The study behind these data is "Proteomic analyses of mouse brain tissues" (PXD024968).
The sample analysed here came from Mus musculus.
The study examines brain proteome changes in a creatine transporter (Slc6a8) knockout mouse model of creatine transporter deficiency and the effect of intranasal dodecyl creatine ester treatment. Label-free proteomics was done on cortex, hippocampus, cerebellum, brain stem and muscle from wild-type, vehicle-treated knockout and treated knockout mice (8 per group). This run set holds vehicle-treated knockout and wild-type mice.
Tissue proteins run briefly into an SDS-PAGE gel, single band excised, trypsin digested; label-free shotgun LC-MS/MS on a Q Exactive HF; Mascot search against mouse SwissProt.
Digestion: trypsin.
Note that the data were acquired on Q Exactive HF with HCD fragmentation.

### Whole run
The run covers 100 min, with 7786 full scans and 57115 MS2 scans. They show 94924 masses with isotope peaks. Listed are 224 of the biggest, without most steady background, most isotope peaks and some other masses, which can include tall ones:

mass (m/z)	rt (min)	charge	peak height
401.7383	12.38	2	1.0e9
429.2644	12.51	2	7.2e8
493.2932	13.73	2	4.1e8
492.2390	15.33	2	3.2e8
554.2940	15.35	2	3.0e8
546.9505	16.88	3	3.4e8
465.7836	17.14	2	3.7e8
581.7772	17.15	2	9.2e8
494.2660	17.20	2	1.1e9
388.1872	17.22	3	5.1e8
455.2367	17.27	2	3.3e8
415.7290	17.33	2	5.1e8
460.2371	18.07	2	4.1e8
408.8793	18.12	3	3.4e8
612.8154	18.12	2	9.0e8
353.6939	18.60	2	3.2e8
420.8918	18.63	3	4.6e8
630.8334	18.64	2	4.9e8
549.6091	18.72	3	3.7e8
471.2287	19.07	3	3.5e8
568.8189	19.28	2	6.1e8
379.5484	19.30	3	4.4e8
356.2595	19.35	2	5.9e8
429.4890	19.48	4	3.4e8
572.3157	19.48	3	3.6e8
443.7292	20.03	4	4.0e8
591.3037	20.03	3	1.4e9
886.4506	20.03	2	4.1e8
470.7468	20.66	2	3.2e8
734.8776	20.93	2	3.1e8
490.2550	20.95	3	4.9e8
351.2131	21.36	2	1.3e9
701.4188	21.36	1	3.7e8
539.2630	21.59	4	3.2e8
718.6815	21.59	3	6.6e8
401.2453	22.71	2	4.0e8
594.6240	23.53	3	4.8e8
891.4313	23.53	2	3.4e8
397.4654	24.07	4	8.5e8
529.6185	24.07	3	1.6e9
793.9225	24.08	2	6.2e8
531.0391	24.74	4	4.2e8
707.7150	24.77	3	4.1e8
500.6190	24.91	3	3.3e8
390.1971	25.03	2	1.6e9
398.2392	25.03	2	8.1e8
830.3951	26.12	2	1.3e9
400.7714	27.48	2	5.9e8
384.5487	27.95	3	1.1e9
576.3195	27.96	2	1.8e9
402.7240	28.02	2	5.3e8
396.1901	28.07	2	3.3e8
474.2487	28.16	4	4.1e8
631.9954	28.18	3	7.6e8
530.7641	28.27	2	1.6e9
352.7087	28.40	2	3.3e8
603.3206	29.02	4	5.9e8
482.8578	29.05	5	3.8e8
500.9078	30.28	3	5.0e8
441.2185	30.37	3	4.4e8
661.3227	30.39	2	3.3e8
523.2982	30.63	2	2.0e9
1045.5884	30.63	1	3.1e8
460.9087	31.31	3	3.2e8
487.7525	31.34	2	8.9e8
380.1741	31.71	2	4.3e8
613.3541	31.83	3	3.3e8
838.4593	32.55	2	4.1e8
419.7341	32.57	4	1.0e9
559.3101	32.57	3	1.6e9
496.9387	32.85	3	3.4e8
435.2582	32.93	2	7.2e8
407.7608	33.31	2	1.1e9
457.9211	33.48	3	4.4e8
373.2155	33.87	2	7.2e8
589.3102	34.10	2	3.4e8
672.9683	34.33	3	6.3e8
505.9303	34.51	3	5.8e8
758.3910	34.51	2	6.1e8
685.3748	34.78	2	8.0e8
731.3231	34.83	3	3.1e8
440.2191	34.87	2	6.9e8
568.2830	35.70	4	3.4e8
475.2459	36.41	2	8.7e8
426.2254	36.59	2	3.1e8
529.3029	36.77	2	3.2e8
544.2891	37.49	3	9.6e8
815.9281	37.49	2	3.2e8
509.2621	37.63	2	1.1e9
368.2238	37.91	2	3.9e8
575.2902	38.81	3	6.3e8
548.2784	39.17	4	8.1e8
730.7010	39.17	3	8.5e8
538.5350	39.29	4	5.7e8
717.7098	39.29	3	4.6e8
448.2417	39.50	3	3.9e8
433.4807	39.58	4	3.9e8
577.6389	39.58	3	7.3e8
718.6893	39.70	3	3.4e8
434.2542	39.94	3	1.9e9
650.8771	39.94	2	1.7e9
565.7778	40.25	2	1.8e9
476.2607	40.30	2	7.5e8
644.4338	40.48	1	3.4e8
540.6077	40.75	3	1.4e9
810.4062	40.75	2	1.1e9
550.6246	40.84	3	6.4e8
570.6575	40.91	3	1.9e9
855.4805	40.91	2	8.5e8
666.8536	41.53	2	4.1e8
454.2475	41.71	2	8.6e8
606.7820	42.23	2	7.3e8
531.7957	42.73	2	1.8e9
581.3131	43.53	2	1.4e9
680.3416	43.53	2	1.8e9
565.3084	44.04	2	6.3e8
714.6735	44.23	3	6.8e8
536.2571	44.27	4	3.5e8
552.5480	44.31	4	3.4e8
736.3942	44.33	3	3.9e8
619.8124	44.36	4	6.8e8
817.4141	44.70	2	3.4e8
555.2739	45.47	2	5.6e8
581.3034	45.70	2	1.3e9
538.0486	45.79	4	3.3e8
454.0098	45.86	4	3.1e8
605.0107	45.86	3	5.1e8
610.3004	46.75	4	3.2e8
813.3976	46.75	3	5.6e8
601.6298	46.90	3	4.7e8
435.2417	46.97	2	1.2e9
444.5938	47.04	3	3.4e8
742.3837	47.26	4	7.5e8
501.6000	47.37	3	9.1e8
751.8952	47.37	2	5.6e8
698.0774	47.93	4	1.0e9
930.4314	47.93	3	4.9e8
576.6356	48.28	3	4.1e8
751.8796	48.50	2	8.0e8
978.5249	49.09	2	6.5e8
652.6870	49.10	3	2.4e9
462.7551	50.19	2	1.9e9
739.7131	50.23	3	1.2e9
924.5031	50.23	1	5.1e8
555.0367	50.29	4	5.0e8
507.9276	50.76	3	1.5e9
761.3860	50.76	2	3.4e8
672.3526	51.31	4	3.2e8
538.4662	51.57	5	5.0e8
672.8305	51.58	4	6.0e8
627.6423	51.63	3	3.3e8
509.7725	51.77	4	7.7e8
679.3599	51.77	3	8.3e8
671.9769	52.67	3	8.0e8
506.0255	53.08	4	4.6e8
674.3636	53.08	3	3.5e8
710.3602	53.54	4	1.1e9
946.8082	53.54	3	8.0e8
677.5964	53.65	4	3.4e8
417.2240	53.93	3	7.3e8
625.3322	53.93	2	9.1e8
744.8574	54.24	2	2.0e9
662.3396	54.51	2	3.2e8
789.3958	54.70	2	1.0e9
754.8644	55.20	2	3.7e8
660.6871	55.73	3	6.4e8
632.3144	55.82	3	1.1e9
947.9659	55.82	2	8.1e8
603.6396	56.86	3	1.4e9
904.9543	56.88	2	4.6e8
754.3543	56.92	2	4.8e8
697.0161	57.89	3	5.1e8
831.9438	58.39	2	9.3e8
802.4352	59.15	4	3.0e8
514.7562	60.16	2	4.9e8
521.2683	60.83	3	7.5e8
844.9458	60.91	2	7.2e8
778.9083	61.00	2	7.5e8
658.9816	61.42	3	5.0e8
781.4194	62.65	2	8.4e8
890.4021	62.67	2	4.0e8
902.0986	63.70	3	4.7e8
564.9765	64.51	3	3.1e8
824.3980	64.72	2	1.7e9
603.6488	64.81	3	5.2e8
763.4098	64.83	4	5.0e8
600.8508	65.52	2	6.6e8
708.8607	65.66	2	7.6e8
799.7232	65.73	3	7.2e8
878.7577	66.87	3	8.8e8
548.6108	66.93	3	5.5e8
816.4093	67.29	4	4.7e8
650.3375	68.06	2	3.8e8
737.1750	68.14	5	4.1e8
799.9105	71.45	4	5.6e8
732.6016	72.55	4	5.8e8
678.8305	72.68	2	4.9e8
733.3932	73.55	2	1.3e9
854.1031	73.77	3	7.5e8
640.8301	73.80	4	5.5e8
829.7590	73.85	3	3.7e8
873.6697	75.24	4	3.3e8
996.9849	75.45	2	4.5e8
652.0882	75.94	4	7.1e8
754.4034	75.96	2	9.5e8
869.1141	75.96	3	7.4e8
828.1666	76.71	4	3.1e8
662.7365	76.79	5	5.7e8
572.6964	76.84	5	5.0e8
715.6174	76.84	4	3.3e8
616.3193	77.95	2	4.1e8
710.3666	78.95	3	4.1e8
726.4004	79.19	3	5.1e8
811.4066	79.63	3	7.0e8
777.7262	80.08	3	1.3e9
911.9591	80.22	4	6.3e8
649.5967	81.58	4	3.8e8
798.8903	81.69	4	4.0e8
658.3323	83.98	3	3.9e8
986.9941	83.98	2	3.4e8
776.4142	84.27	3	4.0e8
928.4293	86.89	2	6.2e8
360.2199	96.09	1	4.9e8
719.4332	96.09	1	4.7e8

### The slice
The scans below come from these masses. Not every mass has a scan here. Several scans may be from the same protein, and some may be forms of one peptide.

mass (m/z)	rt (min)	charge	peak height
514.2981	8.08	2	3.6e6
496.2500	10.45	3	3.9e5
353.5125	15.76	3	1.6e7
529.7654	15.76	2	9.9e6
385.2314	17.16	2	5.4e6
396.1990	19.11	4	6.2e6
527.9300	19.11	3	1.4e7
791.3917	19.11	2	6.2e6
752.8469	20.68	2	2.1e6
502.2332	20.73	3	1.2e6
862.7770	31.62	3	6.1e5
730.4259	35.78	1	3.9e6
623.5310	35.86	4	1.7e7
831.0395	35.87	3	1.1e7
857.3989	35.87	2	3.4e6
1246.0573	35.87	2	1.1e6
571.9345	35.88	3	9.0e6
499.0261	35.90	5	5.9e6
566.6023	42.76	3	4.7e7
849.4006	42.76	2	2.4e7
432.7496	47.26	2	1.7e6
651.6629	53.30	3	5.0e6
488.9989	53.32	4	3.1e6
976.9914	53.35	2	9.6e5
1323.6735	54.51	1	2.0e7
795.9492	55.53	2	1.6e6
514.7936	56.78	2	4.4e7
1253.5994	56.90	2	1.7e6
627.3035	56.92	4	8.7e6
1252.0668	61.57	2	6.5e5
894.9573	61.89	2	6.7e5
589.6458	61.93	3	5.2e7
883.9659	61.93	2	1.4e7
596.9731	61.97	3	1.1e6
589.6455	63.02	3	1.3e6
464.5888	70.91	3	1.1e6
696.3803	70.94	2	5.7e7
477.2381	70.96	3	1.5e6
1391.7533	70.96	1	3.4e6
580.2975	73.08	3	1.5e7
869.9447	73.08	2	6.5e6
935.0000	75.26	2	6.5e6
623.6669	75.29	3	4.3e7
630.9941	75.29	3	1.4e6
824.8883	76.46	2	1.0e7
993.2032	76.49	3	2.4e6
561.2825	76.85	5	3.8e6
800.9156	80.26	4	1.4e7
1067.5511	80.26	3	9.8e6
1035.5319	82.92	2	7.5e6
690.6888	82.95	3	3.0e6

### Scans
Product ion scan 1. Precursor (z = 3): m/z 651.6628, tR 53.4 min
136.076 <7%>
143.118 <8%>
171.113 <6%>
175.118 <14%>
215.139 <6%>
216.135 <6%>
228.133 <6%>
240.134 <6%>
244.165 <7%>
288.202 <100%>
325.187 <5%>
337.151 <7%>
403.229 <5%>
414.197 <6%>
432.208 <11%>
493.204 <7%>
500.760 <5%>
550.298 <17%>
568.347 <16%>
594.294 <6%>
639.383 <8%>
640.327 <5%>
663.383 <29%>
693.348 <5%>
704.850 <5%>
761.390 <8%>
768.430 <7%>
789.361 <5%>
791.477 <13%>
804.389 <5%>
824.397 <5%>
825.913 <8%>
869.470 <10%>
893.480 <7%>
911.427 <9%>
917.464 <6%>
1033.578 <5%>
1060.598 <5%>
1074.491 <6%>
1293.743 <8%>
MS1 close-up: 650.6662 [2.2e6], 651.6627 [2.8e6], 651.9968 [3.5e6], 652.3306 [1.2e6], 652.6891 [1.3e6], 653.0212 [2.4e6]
Candidate: SSKELEDMNQKLFDLR - confident, 99%
Labelled peaks:
| m/z | ion |
|---|---|
| 175.118 | y1 |
| 216.135 | int SK |
| 288.202 | y2 |
| 403.229 | y3 |
| 414.197 | b4-H2O |
| 432.208 | b4 |
| 550.298 | y4 |
| 640.327 | y10 2+ |
| 663.383 | y5 |
| 704.850 | y11 2+ |
| 761.390 | y12 2+ |
| 789.361 | b7 |
| 791.477 | y6 |
| 825.913 | y13 2+ |
| 1033.578 | y8 |

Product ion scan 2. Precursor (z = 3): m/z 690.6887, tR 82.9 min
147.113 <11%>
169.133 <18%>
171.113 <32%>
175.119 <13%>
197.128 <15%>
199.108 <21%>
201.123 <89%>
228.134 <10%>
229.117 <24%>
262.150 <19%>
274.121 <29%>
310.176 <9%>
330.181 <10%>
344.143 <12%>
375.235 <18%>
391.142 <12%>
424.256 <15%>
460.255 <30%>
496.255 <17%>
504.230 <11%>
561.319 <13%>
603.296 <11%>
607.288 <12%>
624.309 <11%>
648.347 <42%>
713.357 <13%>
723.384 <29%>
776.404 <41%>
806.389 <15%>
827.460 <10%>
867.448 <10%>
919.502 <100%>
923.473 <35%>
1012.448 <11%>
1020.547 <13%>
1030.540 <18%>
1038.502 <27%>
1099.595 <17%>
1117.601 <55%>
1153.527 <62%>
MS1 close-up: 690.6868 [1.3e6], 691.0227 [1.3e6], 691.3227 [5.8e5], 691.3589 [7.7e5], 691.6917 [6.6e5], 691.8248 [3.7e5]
Candidate: LC(cam)FTVQGFPTPVVQWYK - confident, 99%
Labelled peaks:
| m/z | ion |
|---|---|
| 147.113 | y1 |
| 274.121 | b2 |
| 310.176 | y2 |
| 424.256 | int PVVQ |
| 460.255 | y7 2+ |
| 496.255 | y3 |
| 504.230 | b4-H2O |
| 603.296 | b5-H2O |
| 607.288 | y4-NH3 |
| 624.309 | y4 |
| 723.384 | y5 |
| 806.389 | b7 |
| 919.502 | y7 |
| 1020.547 | y8 |
| 1099.595 | y9-H2O |
| 1117.601 | y9 |

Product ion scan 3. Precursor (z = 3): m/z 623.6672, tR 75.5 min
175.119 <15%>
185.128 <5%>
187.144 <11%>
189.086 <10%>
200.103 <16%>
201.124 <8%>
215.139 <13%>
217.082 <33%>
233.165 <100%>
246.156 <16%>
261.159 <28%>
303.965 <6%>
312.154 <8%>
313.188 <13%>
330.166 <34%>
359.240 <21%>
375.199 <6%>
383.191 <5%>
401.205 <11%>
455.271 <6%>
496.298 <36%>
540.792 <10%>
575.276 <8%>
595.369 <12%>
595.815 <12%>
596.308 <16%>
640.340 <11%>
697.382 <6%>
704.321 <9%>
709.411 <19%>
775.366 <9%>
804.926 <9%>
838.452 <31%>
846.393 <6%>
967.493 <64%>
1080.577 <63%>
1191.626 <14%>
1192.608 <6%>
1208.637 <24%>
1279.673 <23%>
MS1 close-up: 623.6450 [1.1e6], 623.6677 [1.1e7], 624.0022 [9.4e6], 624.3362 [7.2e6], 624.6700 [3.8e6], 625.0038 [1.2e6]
Candidate: FLSELAQLEENVHLAR - confident, 99%
Labelled peaks:
| m/z | ion |
|---|---|
| 175.119 | y1 |
| 185.128 | int LA |
| 189.086 | int SE-CO |
| 200.103 | int AQ |
| 201.124 | int LS |
| 217.082 | int SE |
| 233.165 | a2 |
| 246.156 | y2 |
| 261.159 | b2 |
| 312.154 | int LSE-H2O |
| 313.188 | int LAQ |
| 330.166 | int LSE |
| 359.240 | y3 |
| 401.205 | int SELA |
| 496.298 | y4 |
| 540.792 | y9 2+ |
| 595.369 | y5 |
| 595.815 | y10-H2O 2+ |
| 596.308 | y10-NH3 2+ |
| 640.340 | y11 2+ |
| 709.411 | y6 |
| 804.926 | y14 2+ |
| 838.452 | y7 |
| 967.493 | y8 |
| 1080.577 | y9 |
| 1208.637 | y10 |
| 1279.673 | y11 |

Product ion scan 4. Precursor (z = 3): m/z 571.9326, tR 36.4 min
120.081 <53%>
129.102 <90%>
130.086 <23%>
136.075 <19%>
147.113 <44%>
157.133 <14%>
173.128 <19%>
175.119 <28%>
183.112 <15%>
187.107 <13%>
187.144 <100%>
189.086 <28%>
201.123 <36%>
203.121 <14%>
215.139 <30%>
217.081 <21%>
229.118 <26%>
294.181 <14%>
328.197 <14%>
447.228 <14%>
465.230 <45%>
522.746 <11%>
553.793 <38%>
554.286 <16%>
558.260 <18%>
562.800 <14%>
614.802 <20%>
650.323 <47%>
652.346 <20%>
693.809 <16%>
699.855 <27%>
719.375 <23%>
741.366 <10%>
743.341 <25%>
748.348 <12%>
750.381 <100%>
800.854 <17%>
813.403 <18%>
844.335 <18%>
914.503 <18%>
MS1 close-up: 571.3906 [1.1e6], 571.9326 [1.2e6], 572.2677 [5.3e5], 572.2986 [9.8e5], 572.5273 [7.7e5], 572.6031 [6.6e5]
Candidate: IDVAEEEKYDM(ox)EVK - probable, 90%
Labelled peaks:
| m/z | ion |
|---|---|
| 129.102 | y1-H2O |
| 130.086 | y1-NH3 |
| 136.075 | Y immonium |
| 147.113 | y1 |
| 201.123 | a2 |
| 229.118 | b2 |
| 693.809 | y11 2+ |
| 743.341 | y12 2+ |
| 800.854 | y13 2+ |

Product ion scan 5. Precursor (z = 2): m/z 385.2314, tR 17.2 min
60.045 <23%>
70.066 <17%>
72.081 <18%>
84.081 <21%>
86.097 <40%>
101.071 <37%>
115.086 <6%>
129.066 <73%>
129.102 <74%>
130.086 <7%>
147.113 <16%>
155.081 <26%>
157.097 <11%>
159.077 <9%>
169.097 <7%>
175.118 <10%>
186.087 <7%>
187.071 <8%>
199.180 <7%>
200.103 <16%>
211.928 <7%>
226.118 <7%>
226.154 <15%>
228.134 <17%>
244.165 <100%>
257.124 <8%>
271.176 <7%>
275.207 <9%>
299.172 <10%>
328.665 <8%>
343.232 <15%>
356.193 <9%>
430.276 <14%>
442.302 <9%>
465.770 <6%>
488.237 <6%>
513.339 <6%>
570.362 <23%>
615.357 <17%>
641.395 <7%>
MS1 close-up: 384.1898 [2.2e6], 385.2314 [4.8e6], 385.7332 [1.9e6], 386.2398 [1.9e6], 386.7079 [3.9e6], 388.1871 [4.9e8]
Candidate: AGAGAVVPK - confident, 99%
Labelled peaks:
| m/z | ion |
|---|---|
| 70.066 | P immonium |
| 72.081 | V immonium |
| 84.081 | K-NH3 immonium |
| 101.071 | a2 |
| 129.066 | b2 |
| 129.102 | y1-H2O |
| 130.086 | y1-NH3 |
| 147.113 | y1 |
| 186.087 | int GAG |
| 200.103 | b3 |
| 226.154 | y2-H2O |
| 228.134 | int GAV |
| 244.165 | y2 |
| 257.124 | b4 |
| 299.172 | int AGAV |
| 343.232 | y3 |
| 442.302 | y4 |
| 513.339 | y5 |
| 570.362 | y6 |
| 641.395 | y7 |

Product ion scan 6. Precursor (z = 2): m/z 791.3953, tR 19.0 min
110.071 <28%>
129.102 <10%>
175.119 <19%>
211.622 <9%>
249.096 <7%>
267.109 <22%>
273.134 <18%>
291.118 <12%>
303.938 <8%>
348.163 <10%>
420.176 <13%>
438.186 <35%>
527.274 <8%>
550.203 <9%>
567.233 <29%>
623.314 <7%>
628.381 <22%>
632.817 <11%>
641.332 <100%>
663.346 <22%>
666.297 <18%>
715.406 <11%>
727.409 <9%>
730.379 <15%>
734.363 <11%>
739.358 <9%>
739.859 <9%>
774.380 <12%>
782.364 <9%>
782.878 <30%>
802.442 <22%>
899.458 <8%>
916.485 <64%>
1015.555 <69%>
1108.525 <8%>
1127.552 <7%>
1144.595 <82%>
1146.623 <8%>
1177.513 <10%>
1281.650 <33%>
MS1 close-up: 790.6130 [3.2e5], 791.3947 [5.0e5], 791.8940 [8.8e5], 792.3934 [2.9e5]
Candidate: NWHEVNSSPVKER - confident, 99%
Labelled peaks:
| m/z | ion |
|---|---|
| 110.071 | H immonium |
| 175.119 | y1 |
| 249.096 | int HE-H2O |
| 267.109 | int HE |
| 273.134 | a2 |
| 420.176 | b3-H2O |
| 438.186 | b3 |
| 550.203 | b4-NH3 |
| 567.233 | b4 |
| 628.381 | y5 |
| 632.817 | y11-NH3 2+ |
| 641.332 | y11 2+ |
| 666.297 | b5 |
| 715.406 | y6 |
| 734.363 | y12 2+ |
| 782.878 | precursor-NH3 2+ |
| 802.442 | y7 |
| 899.458 | y8-NH3 |
| 916.485 | y8 |
| 1015.555 | y9 |
| 1127.552 | y10-NH3 |
| 1144.595 | y10 |
| 1281.650 | y11 |

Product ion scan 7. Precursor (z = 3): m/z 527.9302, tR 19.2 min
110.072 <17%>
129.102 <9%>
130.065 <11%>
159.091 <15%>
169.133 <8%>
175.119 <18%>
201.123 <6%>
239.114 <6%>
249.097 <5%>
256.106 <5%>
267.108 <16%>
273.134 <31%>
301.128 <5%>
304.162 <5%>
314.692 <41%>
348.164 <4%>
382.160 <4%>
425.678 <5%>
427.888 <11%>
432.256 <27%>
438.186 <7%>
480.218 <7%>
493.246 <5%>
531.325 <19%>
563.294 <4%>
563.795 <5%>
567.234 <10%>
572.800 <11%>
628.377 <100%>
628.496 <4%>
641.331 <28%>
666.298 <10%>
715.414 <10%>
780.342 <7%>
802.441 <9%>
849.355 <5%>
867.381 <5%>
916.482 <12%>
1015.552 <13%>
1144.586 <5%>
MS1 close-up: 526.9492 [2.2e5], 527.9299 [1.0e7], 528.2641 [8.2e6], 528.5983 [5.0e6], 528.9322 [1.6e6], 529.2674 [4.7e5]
The same neutral mass as scan 6, in a different charge state and at about the same time. The peaks in common include scan 6's y1, y5, y6, y7, y8, y9, y10 and y11 2+.
Candidate: NWHEVNSSPVKER - confident, 99%
Labelled peaks:
| m/z | ion |
|---|---|
| 110.072 | H immonium |
| 159.091 | W immonium |
| 175.119 | y1 |
| 239.114 | int HE-CO |
| 249.097 | int HE-H2O |
| 267.108 | int HE |
| 273.134 | a2 |
| 301.128 | b2 |
| 304.162 | y2 |
| 314.692 | y5 2+ |
| 382.160 | b6-NH3 2+ |
| 425.678 | b7-NH3 2+ |
| 427.888 | y11 3+ |
| 432.256 | y3 |
| 438.186 | b3 |
| 480.218 | int HEVN |
| 531.325 | y4 |
| 563.795 | y10-H2O 2+ |
| 567.234 | b4 |
| 572.800 | y10 2+ |
| 628.377 | y5 |
| 641.331 | y11 2+ |
| 666.298 | b5 |
| 715.414 | y6 |
| 780.342 | b6 |
| 802.441 | y7 |
| 849.355 | b7-H2O |
| 867.381 | b7 |
| 916.482 | y8 |
| 1015.552 | y9 |
| 1144.586 | y10 |

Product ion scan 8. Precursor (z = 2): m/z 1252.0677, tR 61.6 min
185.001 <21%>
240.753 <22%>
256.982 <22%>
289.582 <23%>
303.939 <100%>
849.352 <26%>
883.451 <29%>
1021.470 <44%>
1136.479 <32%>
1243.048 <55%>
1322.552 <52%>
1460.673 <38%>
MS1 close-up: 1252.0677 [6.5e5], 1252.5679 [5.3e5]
Candidate: QGPHFAEYLHWDVTEEC(cam)EVR picked at isotope +1 - possible, 60%; else none of these - possible, 40%
Labelled peaks:
| m/z | ion |
|---|---|
| 1021.470 | y8 |
| 1136.479 | y9 |
| 1243.048 | precursor-NH3 2+ |
| 1322.552 | y10 |

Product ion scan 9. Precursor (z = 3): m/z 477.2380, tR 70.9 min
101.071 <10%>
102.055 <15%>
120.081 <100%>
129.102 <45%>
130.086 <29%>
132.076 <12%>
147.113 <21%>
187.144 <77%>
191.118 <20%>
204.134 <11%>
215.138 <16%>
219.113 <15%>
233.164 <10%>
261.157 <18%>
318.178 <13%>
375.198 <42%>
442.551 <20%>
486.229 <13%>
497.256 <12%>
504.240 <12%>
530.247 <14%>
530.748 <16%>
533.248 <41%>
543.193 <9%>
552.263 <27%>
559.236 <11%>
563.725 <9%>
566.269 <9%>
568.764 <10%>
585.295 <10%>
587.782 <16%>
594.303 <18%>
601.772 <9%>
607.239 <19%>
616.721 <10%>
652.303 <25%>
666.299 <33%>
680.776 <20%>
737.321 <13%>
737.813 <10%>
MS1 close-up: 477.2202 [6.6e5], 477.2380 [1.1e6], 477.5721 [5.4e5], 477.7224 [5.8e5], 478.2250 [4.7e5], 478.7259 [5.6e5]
Candidate: NQSSLVLIGDAFK + a calcium ion in place of two protons (+37.947 Da) (site open) - unlikely, 25%; else none of these - likely, 75%
Labelled peaks:
| m/z | ion |
|---|---|
| 101.071 | Q immonium |
| 120.081 | F immonium |
| 129.102 | y1-H2O |
| 130.086 | y1-NH3 |
| 147.113 | y1 |
| 530.247 | b5 |
| 585.295 | y11-H2O 2+ |
| 594.303 | y11 2+ |

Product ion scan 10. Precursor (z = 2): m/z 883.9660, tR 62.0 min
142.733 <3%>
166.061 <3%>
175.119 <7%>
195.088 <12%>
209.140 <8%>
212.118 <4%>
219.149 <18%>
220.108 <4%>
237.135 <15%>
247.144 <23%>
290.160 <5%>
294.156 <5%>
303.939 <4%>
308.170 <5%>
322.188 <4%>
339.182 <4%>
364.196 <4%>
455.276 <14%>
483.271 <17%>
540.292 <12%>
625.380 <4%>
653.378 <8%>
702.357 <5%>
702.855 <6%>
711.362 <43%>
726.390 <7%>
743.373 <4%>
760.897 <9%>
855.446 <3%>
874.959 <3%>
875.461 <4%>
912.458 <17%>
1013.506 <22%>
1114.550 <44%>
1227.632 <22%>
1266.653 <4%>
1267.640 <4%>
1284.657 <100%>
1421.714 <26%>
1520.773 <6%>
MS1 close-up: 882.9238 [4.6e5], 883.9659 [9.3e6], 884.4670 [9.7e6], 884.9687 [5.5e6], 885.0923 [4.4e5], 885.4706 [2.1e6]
Candidate: FVVHGLTTGEQYIFR - confident, 99%
Labelled peaks:
| m/z | ion |
|---|---|
| 175.119 | y1 |
| 195.088 | int HG |
| 209.140 | int VH-CO |
| 219.149 | a2 |
| 237.135 | int VH |
| 247.144 | b2 |
| 294.156 | int VHG |
| 308.170 | int HGL |
| 322.188 | y2 |
| 455.276 | a4 |
| 483.271 | b4 |
| 540.292 | b5 |
| 625.380 | a6 |
| 653.378 | b6 |
| 702.357 | y12-H2O 2+ |
| 702.855 | y12-NH3 2+ |
| 711.362 | y12 2+ |
| 726.390 | y5 |
| 760.897 | y13 2+ |
| 874.959 | precursor-H2O 2+ |
| 875.461 | precursor-H2O 2+ isotope |
| 912.458 | y7 |
| 1013.506 | y8 |
| 1114.550 | y9 |
| 1227.632 | y10 |
| 1266.653 | y11-H2O |
| 1267.640 | y11-NH3 |
| 1284.657 | y11 |
| 1421.714 | y12 |
| 1520.773 | y13 |

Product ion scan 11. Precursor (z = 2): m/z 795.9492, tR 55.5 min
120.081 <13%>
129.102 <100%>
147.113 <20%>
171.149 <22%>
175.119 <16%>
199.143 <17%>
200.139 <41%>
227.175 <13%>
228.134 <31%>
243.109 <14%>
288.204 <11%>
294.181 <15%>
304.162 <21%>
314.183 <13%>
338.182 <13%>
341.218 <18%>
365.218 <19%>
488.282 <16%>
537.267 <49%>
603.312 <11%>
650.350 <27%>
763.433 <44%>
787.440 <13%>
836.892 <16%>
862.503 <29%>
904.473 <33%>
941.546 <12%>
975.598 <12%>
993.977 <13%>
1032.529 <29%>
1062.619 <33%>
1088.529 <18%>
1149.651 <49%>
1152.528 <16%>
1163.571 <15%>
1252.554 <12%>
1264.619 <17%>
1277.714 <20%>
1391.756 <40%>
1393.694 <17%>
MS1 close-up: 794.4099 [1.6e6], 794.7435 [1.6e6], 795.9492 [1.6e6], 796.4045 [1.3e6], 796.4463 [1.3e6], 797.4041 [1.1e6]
Candidate: AKNQSSLVLIGDAFK - confident, 99%
Labelled peaks:
| m/z | ion |
|---|---|
| 120.081 | F immonium |
| 129.102 | y1-H2O |
| 147.113 | y1 |
| 200.139 | b2 |
| 227.175 | int LI |
| 243.109 | int NQ |
| 294.181 | y2 |
| 314.183 | b3 |
| 365.218 | y3 |
| 537.267 | y5 |
| 650.350 | y6 |
| 763.433 | y7 |
| 787.440 | precursor-NH3 2+ |
| 862.503 | y8 |
| 941.546 | b9 |
| 1062.619 | y10 |
| 1149.651 | y11 |
| 1277.714 | y12 |
| 1391.756 | y13 |
Apparently also in the isolation window: VVETMQSTLDAEIR, charge 2, m/z 796.40; its peaks: y1 175.119, b2 199.143, y2 288.204, y4 488.282, y5 603.312, y8 904.473, y9 1032.529, y10 1163.571, y11 1264.619

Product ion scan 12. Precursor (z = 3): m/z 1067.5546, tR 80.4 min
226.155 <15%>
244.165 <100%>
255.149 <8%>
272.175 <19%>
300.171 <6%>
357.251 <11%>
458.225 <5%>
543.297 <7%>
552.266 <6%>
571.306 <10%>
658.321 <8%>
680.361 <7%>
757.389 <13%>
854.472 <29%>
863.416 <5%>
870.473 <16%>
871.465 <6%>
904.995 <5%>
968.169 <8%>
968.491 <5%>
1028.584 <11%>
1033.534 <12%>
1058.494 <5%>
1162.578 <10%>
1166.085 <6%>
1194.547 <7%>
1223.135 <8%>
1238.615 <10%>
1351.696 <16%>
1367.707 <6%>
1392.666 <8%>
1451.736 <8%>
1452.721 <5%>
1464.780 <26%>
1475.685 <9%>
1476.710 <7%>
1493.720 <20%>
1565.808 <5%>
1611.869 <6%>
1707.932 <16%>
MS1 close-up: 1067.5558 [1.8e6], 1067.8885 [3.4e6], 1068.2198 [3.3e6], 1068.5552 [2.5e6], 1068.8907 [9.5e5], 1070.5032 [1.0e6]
Candidate: WLKDDVLYETETPPDLEKGVC(cam)ELLIPK - probable, 90%
Labelled peaks:
| m/z | ion |
|---|---|
| 226.155 | y2-H2O |
| 244.165 | y2 |
| 272.175 | a2 |
| 300.171 | b2 |
| 357.251 | y3 |
| 458.225 | int KDDV |
| 543.297 | b4 |
| 552.266 | int PPDLE |
| 658.321 | b5 |
| 680.361 | int PPDLEK |
| 757.389 | b6 |
| 854.472 | y15 2+ |
| 870.473 | b7 |
| 904.995 | y16 2+ |
| 1028.584 | y9 |
| 1033.534 | b8 |
| 1162.578 | b9 |
| 1166.085 | y20 2+ |
| 1392.666 | b11 |
| 1493.720 | b12 |
| 1707.932 | y15 |

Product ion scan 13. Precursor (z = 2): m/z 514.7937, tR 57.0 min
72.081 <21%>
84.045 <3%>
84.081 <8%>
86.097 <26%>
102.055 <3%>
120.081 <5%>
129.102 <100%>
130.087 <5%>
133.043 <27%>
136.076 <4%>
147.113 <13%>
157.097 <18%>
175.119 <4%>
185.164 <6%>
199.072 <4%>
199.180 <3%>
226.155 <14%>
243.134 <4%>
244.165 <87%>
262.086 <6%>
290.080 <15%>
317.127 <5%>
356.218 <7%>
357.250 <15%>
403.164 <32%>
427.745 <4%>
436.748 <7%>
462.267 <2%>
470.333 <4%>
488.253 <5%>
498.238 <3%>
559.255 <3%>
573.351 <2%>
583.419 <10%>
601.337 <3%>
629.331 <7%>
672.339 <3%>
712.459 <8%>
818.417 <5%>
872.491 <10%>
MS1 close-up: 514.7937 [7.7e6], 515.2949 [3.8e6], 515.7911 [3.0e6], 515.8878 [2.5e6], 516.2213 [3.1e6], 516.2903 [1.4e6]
Candidate: GVC(cam)ELLIPK - confident, 99%
Labelled peaks:
| m/z | ion |
|---|---|
| 72.081 | V immonium |
| 84.045 | E-H2O immonium |
| 84.081 | K-NH3 immonium |
| 86.097 | L/I immonium |
| 102.055 | E immonium |
| 129.102 | a2 |
| 130.087 | y1-NH3 |
| 133.043 | C(cam) immonium |
| 147.113 | y1 |
| 157.097 | b2 |
| 226.155 | y2-H2O |
| 243.134 | int EL |
| 244.165 | y2 |
| 262.086 | int C(cam)E-CO |
| 290.080 | int C(cam)E |
| 317.127 | b3 |
| 356.218 | int ELL |
| 357.250 | y3 |
| 403.164 | int C(cam)EL |
| 427.745 | y7-H2O 2+ |
| 436.748 | y7 2+ |
| 470.333 | y4 |
| 559.255 | b5 |
| 583.419 | y5 |
| 672.339 | b6 |
| 712.459 | y6 |
| 872.491 | y7 |

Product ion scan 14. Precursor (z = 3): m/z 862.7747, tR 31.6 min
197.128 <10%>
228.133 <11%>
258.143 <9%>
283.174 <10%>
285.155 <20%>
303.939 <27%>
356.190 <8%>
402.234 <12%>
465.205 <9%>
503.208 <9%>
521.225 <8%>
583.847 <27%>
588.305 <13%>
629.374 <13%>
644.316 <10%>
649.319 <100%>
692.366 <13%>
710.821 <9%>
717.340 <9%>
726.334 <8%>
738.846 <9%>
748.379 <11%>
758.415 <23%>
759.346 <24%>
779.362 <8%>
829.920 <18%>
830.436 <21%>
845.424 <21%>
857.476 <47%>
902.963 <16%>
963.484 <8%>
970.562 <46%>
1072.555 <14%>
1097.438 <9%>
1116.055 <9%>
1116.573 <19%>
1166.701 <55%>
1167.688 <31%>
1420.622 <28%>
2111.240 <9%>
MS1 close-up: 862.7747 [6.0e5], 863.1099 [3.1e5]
Candidate: AVNASGPGKPSDTSEPVLVEARPGTK + a sodium ion in place of a proton (+21.982 Da) (site open) - possible, 40%; else none of these - possible, 60%
Labelled peaks:
| m/z | ion |
|---|---|
| 197.128 | int PV |
| 283.174 | int PGK |
| 285.155 | b3 |
| 356.190 | b4 |
| 402.234 | y4 |
| 583.847 | y11 2+ |
| 629.374 | y6 |
| 710.821 | b15 2+ |
| 758.415 | y7 |
| 759.346 | b16 2+ |
| 845.424 | y16-H2O 2+ |
| 857.476 | y8 |
| 902.963 | y17 2+ |
| 970.562 | y9 |
| 1072.555 | y21 2+ |
| 1116.055 | y22 2+ |
| 1166.701 | y11 |
| 1420.622 | b15 |

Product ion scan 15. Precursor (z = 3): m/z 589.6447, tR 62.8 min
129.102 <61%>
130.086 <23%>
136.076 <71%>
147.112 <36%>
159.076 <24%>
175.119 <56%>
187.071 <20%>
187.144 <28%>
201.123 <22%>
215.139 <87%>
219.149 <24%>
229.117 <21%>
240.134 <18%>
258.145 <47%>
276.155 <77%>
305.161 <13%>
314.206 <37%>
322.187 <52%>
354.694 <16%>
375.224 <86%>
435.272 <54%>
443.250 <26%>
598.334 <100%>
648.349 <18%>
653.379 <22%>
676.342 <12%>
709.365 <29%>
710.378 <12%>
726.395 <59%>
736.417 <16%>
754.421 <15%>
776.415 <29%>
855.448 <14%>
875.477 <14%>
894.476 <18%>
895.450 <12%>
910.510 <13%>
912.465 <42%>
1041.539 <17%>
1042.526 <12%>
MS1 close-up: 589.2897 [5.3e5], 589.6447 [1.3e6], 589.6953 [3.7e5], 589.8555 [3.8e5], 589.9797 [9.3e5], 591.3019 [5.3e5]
The same neutral mass as scan 10, at another charge. Shared peaks include scan 10's b6, y1, y2, y5 and y7.
Candidate: FVVHGLTTGEQYIFR - confident, 99%
Labelled peaks:
| m/z | ion |
|---|---|
| 136.076 | Y immonium |
| 159.076 | int TG |
| 175.119 | y1 |
| 187.071 | int GE |
| 187.144 | int LT-CO |
| 215.139 | int LT |
| 219.149 | a2 |
| 305.161 | y2-NH3 |
| 322.187 | y2 |
| 435.272 | y3 |
| 598.334 | y4 |
| 653.379 | b6 |
| 709.365 | y5-NH3 |
| 726.395 | y5 |
| 736.417 | b7-H2O |
| 754.421 | b7 |
| 855.448 | y6 |
| 894.476 | b9-H2O |
| 912.465 | y7 |
| 1041.539 | b10 |

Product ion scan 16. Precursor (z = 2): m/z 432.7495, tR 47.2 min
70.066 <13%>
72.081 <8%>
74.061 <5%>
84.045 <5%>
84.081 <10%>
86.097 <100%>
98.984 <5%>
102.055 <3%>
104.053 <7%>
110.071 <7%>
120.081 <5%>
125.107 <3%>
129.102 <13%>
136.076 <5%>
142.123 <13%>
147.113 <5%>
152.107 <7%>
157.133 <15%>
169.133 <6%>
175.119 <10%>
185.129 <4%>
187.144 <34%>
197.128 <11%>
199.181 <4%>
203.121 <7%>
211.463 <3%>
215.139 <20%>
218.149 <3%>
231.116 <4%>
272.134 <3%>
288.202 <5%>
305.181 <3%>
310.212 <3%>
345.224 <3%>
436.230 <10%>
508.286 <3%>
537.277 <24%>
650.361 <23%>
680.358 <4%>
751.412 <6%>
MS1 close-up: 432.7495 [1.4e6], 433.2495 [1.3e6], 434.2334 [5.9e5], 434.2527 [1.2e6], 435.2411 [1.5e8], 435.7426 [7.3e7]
Candidate: LTLTFNR - confident, 99%
Labelled peaks:
| m/z | ion |
|---|---|
| 74.061 | T immonium |
| 86.097 | L/I immonium |
| 120.081 | F immonium |
| 175.119 | y1 |
| 187.144 | a2 |
| 197.128 | b2-H2O |
| 215.139 | b2 |
| 272.134 | y2-NH3 |
| 310.212 | b3-H2O |
| 436.230 | y3 |
| 537.277 | y4 |
| 650.361 | y5 |
| 751.412 | y6 |

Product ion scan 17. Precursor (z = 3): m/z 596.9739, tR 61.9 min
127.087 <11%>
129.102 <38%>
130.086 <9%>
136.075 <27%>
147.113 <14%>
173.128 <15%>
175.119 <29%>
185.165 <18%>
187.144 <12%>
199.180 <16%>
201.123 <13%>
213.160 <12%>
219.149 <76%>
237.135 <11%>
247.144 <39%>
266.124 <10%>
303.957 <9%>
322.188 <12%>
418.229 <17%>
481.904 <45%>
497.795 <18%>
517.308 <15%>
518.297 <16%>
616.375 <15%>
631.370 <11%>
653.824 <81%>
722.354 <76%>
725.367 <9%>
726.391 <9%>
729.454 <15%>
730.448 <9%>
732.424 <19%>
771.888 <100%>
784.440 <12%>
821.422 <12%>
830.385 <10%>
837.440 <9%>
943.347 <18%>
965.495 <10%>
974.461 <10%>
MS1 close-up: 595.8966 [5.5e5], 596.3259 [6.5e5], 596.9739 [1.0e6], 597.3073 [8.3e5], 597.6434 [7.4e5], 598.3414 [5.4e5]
Compared with scan 10, the neutral mass is about 21.98 Da heavier. Recurring here: that scan's b2, y1, y2 and y5. Moved by the same mass, divided by the ion's charge: scan 10's y12 2+ to 722.354, y13 2+ to 771.888.
Candidate: FVVHGLTTGEQYIFR and a sodium ion in place of a proton (+21.982 Da), position not fixed by the fragments - probable, 90%
Labelled peaks:
| m/z | ion |
|---|---|
| 136.075 | Y immonium |
| 175.119 | y1 |
| 219.149 | a2 |
| 237.135 | int VH |
| 247.144 | b2 |
| 322.188 | y2 |
| 481.904 | y12 3+ |
| 653.824 | y11 2+ |
| 722.354 | y12 2+ |
| 725.367 | b13-H2O 2+ |
| 726.391 | y5 |
| 771.888 | y13 2+ |
| 821.422 | y14 2+ |

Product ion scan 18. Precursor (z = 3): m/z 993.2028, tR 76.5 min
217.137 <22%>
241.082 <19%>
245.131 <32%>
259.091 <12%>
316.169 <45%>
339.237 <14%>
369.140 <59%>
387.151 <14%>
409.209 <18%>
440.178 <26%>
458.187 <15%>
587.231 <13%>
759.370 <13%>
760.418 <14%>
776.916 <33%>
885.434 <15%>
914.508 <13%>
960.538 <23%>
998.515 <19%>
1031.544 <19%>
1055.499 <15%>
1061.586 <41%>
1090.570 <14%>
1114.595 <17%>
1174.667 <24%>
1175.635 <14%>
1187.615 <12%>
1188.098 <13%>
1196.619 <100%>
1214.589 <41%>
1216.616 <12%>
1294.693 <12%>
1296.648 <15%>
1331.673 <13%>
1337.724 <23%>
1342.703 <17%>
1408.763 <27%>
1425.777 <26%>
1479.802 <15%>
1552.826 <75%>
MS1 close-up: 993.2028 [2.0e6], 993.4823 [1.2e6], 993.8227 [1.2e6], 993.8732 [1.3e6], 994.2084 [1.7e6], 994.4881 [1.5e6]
Candidate: LMALSNEIKNPTIPLKSELAYEIFDK - probable, 90%
Labelled peaks:
| m/z | ion |
|---|---|
| 217.137 | a2 |
| 245.131 | b2 |
| 316.169 | b3 |
| 339.237 | int PLK |
| 409.209 | y3 |
| 759.370 | b7 |
| 776.916 | y13 2+ |
| 885.434 | y7 |
| 998.515 | y8 |
| 1114.595 | b10 |
| 1214.589 | y10 |
| 1294.693 | b12-H2O |
| 1408.763 | b13-NH3 |
| 1425.777 | b13 |
| 1552.826 | y13 |
Apparently also in the isolation window: EEQAEPDGTEVADKAAYLTSLNSADLLK, charge 3, m/z 993.48; its peaks: b2 259.091, b3 387.151, b4 458.187, b5 587.231, y7 760.418, y9 960.538, y10 1061.586, y11 1174.667, y12 1337.724, y14 1479.802

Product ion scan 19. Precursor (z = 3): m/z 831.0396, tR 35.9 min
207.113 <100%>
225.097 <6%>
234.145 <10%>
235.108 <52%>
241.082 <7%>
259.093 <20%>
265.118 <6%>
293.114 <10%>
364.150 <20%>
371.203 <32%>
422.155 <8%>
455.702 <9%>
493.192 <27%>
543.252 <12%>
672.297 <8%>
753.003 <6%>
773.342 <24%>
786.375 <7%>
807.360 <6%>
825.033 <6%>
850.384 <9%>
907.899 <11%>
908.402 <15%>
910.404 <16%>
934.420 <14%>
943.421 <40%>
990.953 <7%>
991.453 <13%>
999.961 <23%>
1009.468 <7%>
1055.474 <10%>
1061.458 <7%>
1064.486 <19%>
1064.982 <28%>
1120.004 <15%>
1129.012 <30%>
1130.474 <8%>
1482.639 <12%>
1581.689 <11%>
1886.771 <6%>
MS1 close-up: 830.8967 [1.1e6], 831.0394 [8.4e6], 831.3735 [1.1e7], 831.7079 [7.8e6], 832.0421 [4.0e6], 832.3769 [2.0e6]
Candidate: AYEEIADEERFEVHTEGDHSK - confident, 99%
Labelled peaks:
| m/z | ion |
|---|---|
| 207.113 | a2 |
| 225.097 | int HS |
| 234.145 | y2 |
| 235.108 | b2 |
| 241.082 | int EE-H2O |
| 259.093 | int EE |
| 265.118 | int YE-CO |
| 293.114 | int YE |
| 364.150 | b3 |
| 371.203 | y3 |
| 422.155 | int YEE |
| 455.702 | y8 2+ |
| 493.192 | b4 |
| 543.252 | y5 |
| 672.297 | y6 |
| 753.003 | y19 3+ |
| 773.342 | y7 |
| 807.360 | y20 3+ |
| 825.033 | precursor-H2O 3+ |
| 850.384 | y14 2+ |
| 907.899 | y15 2+ |
| 908.402 | y15 2+ isotope |
| 910.404 | y8 |
| 934.420 | y16-H2O 2+ |
| 943.421 | y16 2+ |
| 990.953 | y17-H2O 2+ |
| 991.453 | y9-H2O |
| 999.961 | y17 2+ |
| 1009.468 | y9 |
| 1055.474 | y18-H2O 2+ |
| 1064.486 | y18 2+ |
| 1064.982 | y18 2+ isotope |
| 1120.004 | y19-H2O 2+ |
| 1129.012 | y19 2+ |
| 1482.639 | b12 |

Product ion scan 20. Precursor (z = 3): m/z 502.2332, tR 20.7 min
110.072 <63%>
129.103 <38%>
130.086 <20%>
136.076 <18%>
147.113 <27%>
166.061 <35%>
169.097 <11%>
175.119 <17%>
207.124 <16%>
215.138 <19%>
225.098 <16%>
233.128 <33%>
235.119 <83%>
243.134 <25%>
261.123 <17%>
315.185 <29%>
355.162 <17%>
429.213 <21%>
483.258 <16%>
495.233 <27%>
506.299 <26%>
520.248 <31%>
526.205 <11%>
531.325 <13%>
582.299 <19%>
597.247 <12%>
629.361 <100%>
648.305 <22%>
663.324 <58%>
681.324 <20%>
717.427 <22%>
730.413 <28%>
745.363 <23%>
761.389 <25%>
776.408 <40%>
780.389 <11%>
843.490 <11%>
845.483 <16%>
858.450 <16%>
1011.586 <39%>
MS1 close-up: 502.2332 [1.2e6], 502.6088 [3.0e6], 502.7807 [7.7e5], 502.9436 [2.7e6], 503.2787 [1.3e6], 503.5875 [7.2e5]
Candidate: HIDC(cam)AQVYQNEK - probable, 90%
Labelled peaks:
| m/z | ion |
|---|---|
| 110.072 | H immonium |
| 129.103 | y1-H2O |
| 130.086 | y1-NH3 |
| 136.076 | Y immonium |
| 147.113 | y1 |
| 526.205 | b4 |
| 597.247 | b5 |
| 681.324 | y5 |
| 780.389 | y6 |
Apparently also in the isolation window: PHPYPALTPEQKK, charge 3, m/z 502.61; its peaks: b2 235.119, b4 495.233, y5 629.361, b6 663.324, y6 730.413, b7 776.408, y7 843.490, y9 1011.586

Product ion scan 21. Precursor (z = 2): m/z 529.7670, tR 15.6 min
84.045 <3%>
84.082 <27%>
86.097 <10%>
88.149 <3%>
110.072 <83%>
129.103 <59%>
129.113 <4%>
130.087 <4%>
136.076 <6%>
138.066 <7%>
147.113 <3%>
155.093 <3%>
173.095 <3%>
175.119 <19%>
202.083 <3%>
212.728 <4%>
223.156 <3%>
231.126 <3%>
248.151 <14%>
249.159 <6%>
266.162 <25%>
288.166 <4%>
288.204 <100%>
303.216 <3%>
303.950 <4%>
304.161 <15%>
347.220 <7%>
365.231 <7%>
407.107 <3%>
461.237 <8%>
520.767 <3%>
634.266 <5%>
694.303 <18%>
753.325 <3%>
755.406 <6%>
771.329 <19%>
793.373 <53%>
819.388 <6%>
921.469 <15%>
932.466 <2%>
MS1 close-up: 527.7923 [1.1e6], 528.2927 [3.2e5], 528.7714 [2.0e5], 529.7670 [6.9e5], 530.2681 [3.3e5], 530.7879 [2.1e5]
Candidate: HKVC(cam)MDLR - confident, 99%
Labelled peaks:
| m/z | ion |
|---|---|
| 84.082 | K-NH3 immonium |
| 86.097 | L/I immonium |
| 110.072 | H immonium |
| 129.113 | R immonium |
| 175.119 | y1 |
| 248.151 | b2-H2O |
| 266.162 | b2 |
| 288.204 | y2 |
| 347.220 | b3-H2O |
| 365.231 | b3 |
| 407.107 | int C(cam)MD |
| 461.237 | y7 2+ |
| 520.767 | precursor-H2O 2+ |
| 694.303 | y5 |
| 753.325 | b6-H2O |
| 771.329 | b6 |
| 793.373 | y6 |
| 921.469 | y7 |

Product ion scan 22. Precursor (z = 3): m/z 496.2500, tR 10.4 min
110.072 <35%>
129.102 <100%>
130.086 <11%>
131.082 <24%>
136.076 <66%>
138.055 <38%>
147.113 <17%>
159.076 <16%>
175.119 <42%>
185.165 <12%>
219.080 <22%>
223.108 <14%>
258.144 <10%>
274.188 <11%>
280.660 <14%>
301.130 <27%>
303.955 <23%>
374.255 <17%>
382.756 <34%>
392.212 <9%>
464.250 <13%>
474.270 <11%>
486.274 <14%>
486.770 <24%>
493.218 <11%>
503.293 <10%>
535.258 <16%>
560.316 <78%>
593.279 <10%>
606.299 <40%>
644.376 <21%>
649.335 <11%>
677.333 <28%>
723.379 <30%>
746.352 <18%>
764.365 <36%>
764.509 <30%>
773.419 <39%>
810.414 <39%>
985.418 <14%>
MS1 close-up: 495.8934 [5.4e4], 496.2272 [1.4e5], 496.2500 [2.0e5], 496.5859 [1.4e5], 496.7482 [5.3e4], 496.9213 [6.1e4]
Candidate: YRSQAASYGEAKR - confident, 99%
Labelled peaks:
| m/z | ion |
|---|---|
| 131.082 | int AS-CO |
| 136.076 | Y immonium |
| 159.076 | int AS |
| 175.119 | y1 |
| 280.660 | y5 2+ |
| 374.255 | y3 |
| 486.274 | y4-NH3 |
| 503.293 | y4 |
| 535.258 | b4 |
| 560.316 | y5 |
| 606.299 | b5 |
| 677.333 | b6 |
| 723.379 | y6 |
| 746.352 | b7-H2O |
| 764.365 | b7 |
| 810.414 | y7 |

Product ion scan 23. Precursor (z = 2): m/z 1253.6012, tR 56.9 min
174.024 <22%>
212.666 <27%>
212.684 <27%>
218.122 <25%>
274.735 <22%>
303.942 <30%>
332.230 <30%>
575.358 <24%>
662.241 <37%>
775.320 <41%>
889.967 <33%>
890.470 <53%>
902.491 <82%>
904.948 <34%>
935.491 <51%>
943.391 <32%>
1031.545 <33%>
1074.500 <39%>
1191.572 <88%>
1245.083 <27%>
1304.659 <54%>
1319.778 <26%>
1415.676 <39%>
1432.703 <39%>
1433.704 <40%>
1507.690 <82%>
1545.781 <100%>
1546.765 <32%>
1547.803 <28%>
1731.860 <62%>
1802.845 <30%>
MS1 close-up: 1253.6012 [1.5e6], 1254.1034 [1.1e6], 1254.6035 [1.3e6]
Candidate: IGGSEEMAWLQIC(cam)EPTEKDKGK - probable, 90%
Labelled peaks:
| m/z | ion |
|---|---|
| 332.230 | y3 |
| 575.358 | y5 |
| 775.320 | b8 |
| 902.491 | y8 |
| 943.391 | b9-H2O |
| 1031.545 | y9 |
| 1074.500 | b10 |
| 1191.572 | y10 |
| 1245.083 | precursor-NH3 2+ |
| 1304.659 | y11 |
| 1415.676 | y12-NH3 |
| 1432.703 | y12 |
| 1433.704 | y12 isotope |
| 1545.781 | y13 |
| 1731.860 | y14 |

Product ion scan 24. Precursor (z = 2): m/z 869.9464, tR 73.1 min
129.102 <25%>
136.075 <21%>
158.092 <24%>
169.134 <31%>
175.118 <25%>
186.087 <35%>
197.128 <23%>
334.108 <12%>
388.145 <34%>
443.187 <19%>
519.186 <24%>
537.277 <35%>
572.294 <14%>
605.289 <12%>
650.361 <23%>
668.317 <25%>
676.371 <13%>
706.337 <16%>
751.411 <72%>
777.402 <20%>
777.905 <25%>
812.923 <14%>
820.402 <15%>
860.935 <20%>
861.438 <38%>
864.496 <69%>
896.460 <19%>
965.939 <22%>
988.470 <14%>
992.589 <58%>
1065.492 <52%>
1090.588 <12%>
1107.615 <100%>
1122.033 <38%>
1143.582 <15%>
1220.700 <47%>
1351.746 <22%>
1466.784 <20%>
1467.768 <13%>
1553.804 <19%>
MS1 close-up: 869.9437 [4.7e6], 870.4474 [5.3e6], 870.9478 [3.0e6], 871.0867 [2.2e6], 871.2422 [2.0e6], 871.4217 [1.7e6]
Relative to scan 16, the neutral mass is about 874.39 Da heavier. Recurring here: that scan's y1, y4, y5 and y6.
Candidate: NASDMIDKLTLTFNR - confident, 99%
Labelled peaks:
| m/z | ion |
|---|---|
| 158.092 | a2 |
| 175.118 | y1 |
| 186.087 | b2 |
| 334.108 | int SDM |
| 388.145 | b4 |
| 519.186 | b5 |
| 537.277 | y4 |
| 650.361 | y5 |
| 676.371 | y11 2+ |
| 751.411 | y6 |
| 777.402 | y13 2+ |
| 777.905 | y13 2+ isotope |
| 812.923 | y14 2+ |
| 860.935 | precursor-H2O 2+ |
| 861.438 | precursor-NH3 2+ |
| 864.496 | y7 |
| 988.470 | b9 |
| 992.589 | y8 |
| 1090.588 | y9-NH3 |
| 1107.615 | y9 |
| 1220.700 | y10 |
| 1351.746 | y11 |
| 1553.804 | y13 |

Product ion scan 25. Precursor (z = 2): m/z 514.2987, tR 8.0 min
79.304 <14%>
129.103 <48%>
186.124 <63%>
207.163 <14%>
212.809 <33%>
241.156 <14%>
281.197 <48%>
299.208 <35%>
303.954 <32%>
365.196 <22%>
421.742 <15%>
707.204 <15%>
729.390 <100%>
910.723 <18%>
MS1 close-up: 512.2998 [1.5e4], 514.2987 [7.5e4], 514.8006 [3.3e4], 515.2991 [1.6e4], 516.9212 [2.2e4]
Candidate: not identified

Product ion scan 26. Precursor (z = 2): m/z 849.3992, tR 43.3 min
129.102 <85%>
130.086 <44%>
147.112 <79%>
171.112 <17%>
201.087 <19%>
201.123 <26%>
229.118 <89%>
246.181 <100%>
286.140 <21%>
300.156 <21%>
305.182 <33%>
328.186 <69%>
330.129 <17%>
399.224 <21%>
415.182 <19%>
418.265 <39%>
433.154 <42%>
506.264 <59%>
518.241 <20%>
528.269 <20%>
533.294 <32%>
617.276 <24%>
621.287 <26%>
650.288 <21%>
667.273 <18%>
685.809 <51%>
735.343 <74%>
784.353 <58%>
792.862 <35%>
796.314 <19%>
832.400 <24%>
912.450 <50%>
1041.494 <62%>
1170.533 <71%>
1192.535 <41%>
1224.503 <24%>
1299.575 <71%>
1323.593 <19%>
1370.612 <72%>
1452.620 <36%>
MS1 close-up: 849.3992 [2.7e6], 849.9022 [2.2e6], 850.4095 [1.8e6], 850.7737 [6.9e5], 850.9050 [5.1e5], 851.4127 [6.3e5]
Relative to scan 4, the neutral mass is about 15.99 Da lighter. Recurring here: that scan's b2 and y1. Moved by the same mass, divided by the ion's charge: scan 4's y11 2+ to 685.809, y12 2+ to 735.343, y13 2+ to 792.862.
Candidate: IDVAEEEKYDMEVK - confident, 99%
Labelled peaks:
| m/z | ion |
|---|---|
| 129.102 | y1-H2O |
| 130.086 | y1-NH3 |
| 147.112 | y1 |
| 171.112 | int VA |
| 201.087 | int AE |
| 201.123 | a2 |
| 229.118 | b2 |
| 246.181 | y2 |
| 286.140 | int DVA |
| 300.156 | int VAE |
| 328.186 | b3 |
| 330.129 | int AEE |
| 399.224 | b4 |
| 415.182 | int DVAE |
| 506.264 | y4 |
| 528.269 | b5 |
| 621.287 | y5 |
| 650.288 | y10 2+ |
| 685.809 | y11 2+ |
| 735.343 | y12 2+ |
| 784.353 | y6 |
| 792.862 | y13 2+ |
| 912.450 | y7 |
| 1041.494 | y8 |
| 1170.533 | y9 |
| 1192.535 | b10 |
| 1299.575 | y10 |
| 1370.612 | y11 |
| 1452.620 | b12 |

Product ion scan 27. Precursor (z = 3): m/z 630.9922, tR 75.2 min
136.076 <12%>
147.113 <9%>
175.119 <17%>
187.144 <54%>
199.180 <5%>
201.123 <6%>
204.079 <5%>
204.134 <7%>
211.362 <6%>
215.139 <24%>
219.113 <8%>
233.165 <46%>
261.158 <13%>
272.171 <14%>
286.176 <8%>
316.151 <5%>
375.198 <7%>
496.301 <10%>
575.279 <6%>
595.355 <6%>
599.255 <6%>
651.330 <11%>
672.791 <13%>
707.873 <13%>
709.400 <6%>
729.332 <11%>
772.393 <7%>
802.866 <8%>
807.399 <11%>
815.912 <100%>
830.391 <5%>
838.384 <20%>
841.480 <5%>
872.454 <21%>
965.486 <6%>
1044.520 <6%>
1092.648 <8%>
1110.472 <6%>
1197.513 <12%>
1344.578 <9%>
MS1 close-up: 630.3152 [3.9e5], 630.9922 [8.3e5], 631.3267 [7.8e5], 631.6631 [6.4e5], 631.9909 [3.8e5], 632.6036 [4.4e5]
Against scan 3, this peptide measures about 21.98 Da heavier. The peaks in common include that scan's b2, y1, y4 and y6. Moved by the same mass, divided by the ion's charge: that scan's y11 2+ to 651.330, y14 2+ to 815.912.
Candidate: FLSELAQLEENVHLAR with a sodium ion in place of a proton (+21.982 Da) (unlocalised) - probable, 90%
Labelled peaks:
| m/z | ion |
|---|---|
| 175.119 | y1 |
| 201.123 | int LS |
| 233.165 | a2 |
| 261.158 | b2 |
| 496.301 | y4 |
| 651.330 | y11 2+ |
| 707.873 | y12 2+ |
| 709.400 | y6 |
| 772.393 | y13 2+ |
| 807.399 | y14-NH3 2+ |
| 815.912 | y14 2+ |
| 872.454 | y15 2+ |

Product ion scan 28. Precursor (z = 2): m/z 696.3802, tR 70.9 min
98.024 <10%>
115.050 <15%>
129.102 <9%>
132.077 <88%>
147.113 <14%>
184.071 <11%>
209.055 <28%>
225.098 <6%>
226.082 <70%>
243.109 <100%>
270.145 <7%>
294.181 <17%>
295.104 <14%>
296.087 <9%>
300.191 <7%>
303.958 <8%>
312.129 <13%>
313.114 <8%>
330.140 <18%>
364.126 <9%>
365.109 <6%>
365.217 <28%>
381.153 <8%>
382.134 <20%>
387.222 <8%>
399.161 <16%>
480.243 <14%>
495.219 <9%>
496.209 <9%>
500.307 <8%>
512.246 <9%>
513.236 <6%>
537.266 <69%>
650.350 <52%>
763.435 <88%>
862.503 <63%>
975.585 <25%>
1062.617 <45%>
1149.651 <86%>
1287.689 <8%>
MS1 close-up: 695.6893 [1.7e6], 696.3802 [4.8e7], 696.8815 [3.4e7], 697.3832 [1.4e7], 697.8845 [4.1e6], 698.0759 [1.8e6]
Against scan 11, this peptide measures about 199.14 Da lighter. Recurring here: that scan's y2, y3, y5, y6, y7, y8, y10 and y11.
Candidate: NQSSLVLIGDAFK - confident, 99%
Labelled peaks:
| m/z | ion |
|---|---|
| 129.102 | y1-H2O |
| 147.113 | y1 |
| 225.098 | b2-H2O |
| 226.082 | b2-NH3 |
| 243.109 | b2 |
| 294.181 | y2 |
| 300.191 | int SLV |
| 312.129 | b3-H2O |
| 313.114 | b3-NH3 |
| 330.140 | b3 |
| 365.217 | y3 |
| 387.222 | int SSLV |
| 399.161 | b4-H2O |
| 480.243 | y4 |
| 512.246 | b5-H2O |
| 537.266 | y5 |
| 650.350 | y6 |
| 763.435 | y7 |
| 862.503 | y8 |
| 975.585 | y9 |
| 1062.617 | y10 |
| 1149.651 | y11 |

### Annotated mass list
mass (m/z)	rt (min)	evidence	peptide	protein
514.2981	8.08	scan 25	not assigned	-
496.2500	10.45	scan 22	YRSQAASYGEAKR	Myom2
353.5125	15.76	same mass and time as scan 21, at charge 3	HKVC(cam)MDLR	Tnni2
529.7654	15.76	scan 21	HKVC(cam)MDLR	Tnni2
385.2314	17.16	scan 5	AGAGAVVPK	Ndufs7
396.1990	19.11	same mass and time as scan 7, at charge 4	NWHEVNSSPVKER	Myom2
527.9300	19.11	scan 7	NWHEVNSSPVKER	Myom2
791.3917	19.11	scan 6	NWHEVNSSPVKER	Myom2
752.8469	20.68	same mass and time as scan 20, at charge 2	HIDC(cam)AQVYQNEK	Akr1b1
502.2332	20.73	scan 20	HIDC(cam)AQVYQNEK	Akr1b1
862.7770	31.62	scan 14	AVNASGPGKPSDTSEPVLVEARPGTK plus a sodium ion in place of a proton (+21.982 Da), site not determined (only a guess)	Myom2, if the peptide is right
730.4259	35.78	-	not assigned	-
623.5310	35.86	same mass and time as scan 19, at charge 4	AYEEIADEERFEVHTEGDHSK	Myom2
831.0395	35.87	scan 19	AYEEIADEERFEVHTEGDHSK	Myom2
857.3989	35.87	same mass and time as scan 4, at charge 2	IDVAEEEKYDM(ox)EVK	Tnni2
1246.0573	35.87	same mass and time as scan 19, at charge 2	AYEEIADEERFEVHTEGDHSK	Myom2
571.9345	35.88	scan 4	IDVAEEEKYDM(ox)EVK	Tnni2
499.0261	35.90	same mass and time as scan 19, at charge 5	AYEEIADEERFEVHTEGDHSK	Myom2
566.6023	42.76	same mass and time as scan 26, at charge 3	IDVAEEEKYDMEVK	Tnni2
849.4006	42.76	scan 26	IDVAEEEKYDMEVK	Tnni2
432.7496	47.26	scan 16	LTLTFNR	Atp5f1c
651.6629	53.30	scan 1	SSKELEDMNQKLFDLR	Tnni2
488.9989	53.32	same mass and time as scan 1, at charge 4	SSKELEDMNQKLFDLR	Tnni2
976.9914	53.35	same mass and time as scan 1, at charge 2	SSKELEDMNQKLFDLR	Tnni2
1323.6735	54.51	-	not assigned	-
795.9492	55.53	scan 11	AKNQSSLVLIGDAFK	Myom2
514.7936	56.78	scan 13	GVC(cam)ELLIPK	Myom2
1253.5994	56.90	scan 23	IGGSEEMAWLQIC(cam)EPTEKDKGK	Myom2
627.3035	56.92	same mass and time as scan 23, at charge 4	IGGSEEMAWLQIC(cam)EPTEKDKGK	Myom2
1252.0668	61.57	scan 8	QGPHFAEYLHWDVTEEC(cam)EVR picked at isotope +1 (uncertain)	Myom2, if the peptide is right
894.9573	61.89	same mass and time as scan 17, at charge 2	FVVHGLTTGEQYIFR, carrying a sodium ion in place of a proton (+21.982 Da) at an undetermined site	Myom2
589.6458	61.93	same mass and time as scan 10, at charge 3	FVVHGLTTGEQYIFR	Myom2
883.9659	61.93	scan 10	FVVHGLTTGEQYIFR	Myom2
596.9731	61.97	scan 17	FVVHGLTTGEQYIFR with a sodium ion in place of a proton (+21.982 Da); the site is not settled	Myom2
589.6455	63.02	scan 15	FVVHGLTTGEQYIFR	Myom2
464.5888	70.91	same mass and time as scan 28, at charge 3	NQSSLVLIGDAFK	Myom2
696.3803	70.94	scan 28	NQSSLVLIGDAFK	Myom2
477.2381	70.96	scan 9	NQSSLVLIGDAFK and a calcium ion in place of two protons (+37.947 Da), position not fixed by the fragments (only a guess)	Myom2, if the peptide is right
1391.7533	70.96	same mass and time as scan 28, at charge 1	NQSSLVLIGDAFK	Myom2
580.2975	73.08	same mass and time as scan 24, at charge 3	NASDMIDKLTLTFNR	Atp5f1c
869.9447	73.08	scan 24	NASDMIDKLTLTFNR	Atp5f1c
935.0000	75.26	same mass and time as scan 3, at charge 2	FLSELAQLEENVHLAR	Myom2
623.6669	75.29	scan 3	FLSELAQLEENVHLAR	Myom2
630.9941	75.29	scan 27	FLSELAQLEENVHLAR + a sodium ion in place of a proton (+21.982 Da) (site open)	Myom2
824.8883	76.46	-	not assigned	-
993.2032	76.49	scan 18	LMALSNEIKNPTIPLKSELAYEIFDK	Myom2
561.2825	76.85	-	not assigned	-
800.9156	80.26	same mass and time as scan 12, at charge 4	WLKDDVLYETETPPDLEKGVC(cam)ELLIPK	Myom2
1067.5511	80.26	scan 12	WLKDDVLYETETPPDLEKGVC(cam)ELLIPK	Myom2
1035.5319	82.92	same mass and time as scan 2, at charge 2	LC(cam)FTVQGFPTPVVQWYK	Myom2
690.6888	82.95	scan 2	LC(cam)FTVQGFPTPVVQWYK	Myom2

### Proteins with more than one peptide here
- Scans 1, 4, 21 and 26: 3 peptides of Troponin I, fast skeletal muscle (Tnni2, P13412). These scans cover residues 72-85, 89-104 and 131-138 of its 182 residues.
- Scans 2, 3, 6, 7, 10, 11, 12, 13, 15, 17, 18, 19, 22, 23, 27 and 28: 12 peptides of Myomesin 2 (Myom2, Q14BI5). These scans cover residues 89-101, 104-119, 173-189, 669-683, 756-768, 946-966, 1004-1029, 1097-1111, 1163-1189 and 1279-1300 of its 1463 residues. Scans 8, 9 and 14 may belong here too.
- Scans 16 and 24: 2 peptides of ATP synthase F(1) complex subunit gamma, mitochondrial (Atp5f1c, Q91VR2). These scans cover residues 263-277 of its 298 residues.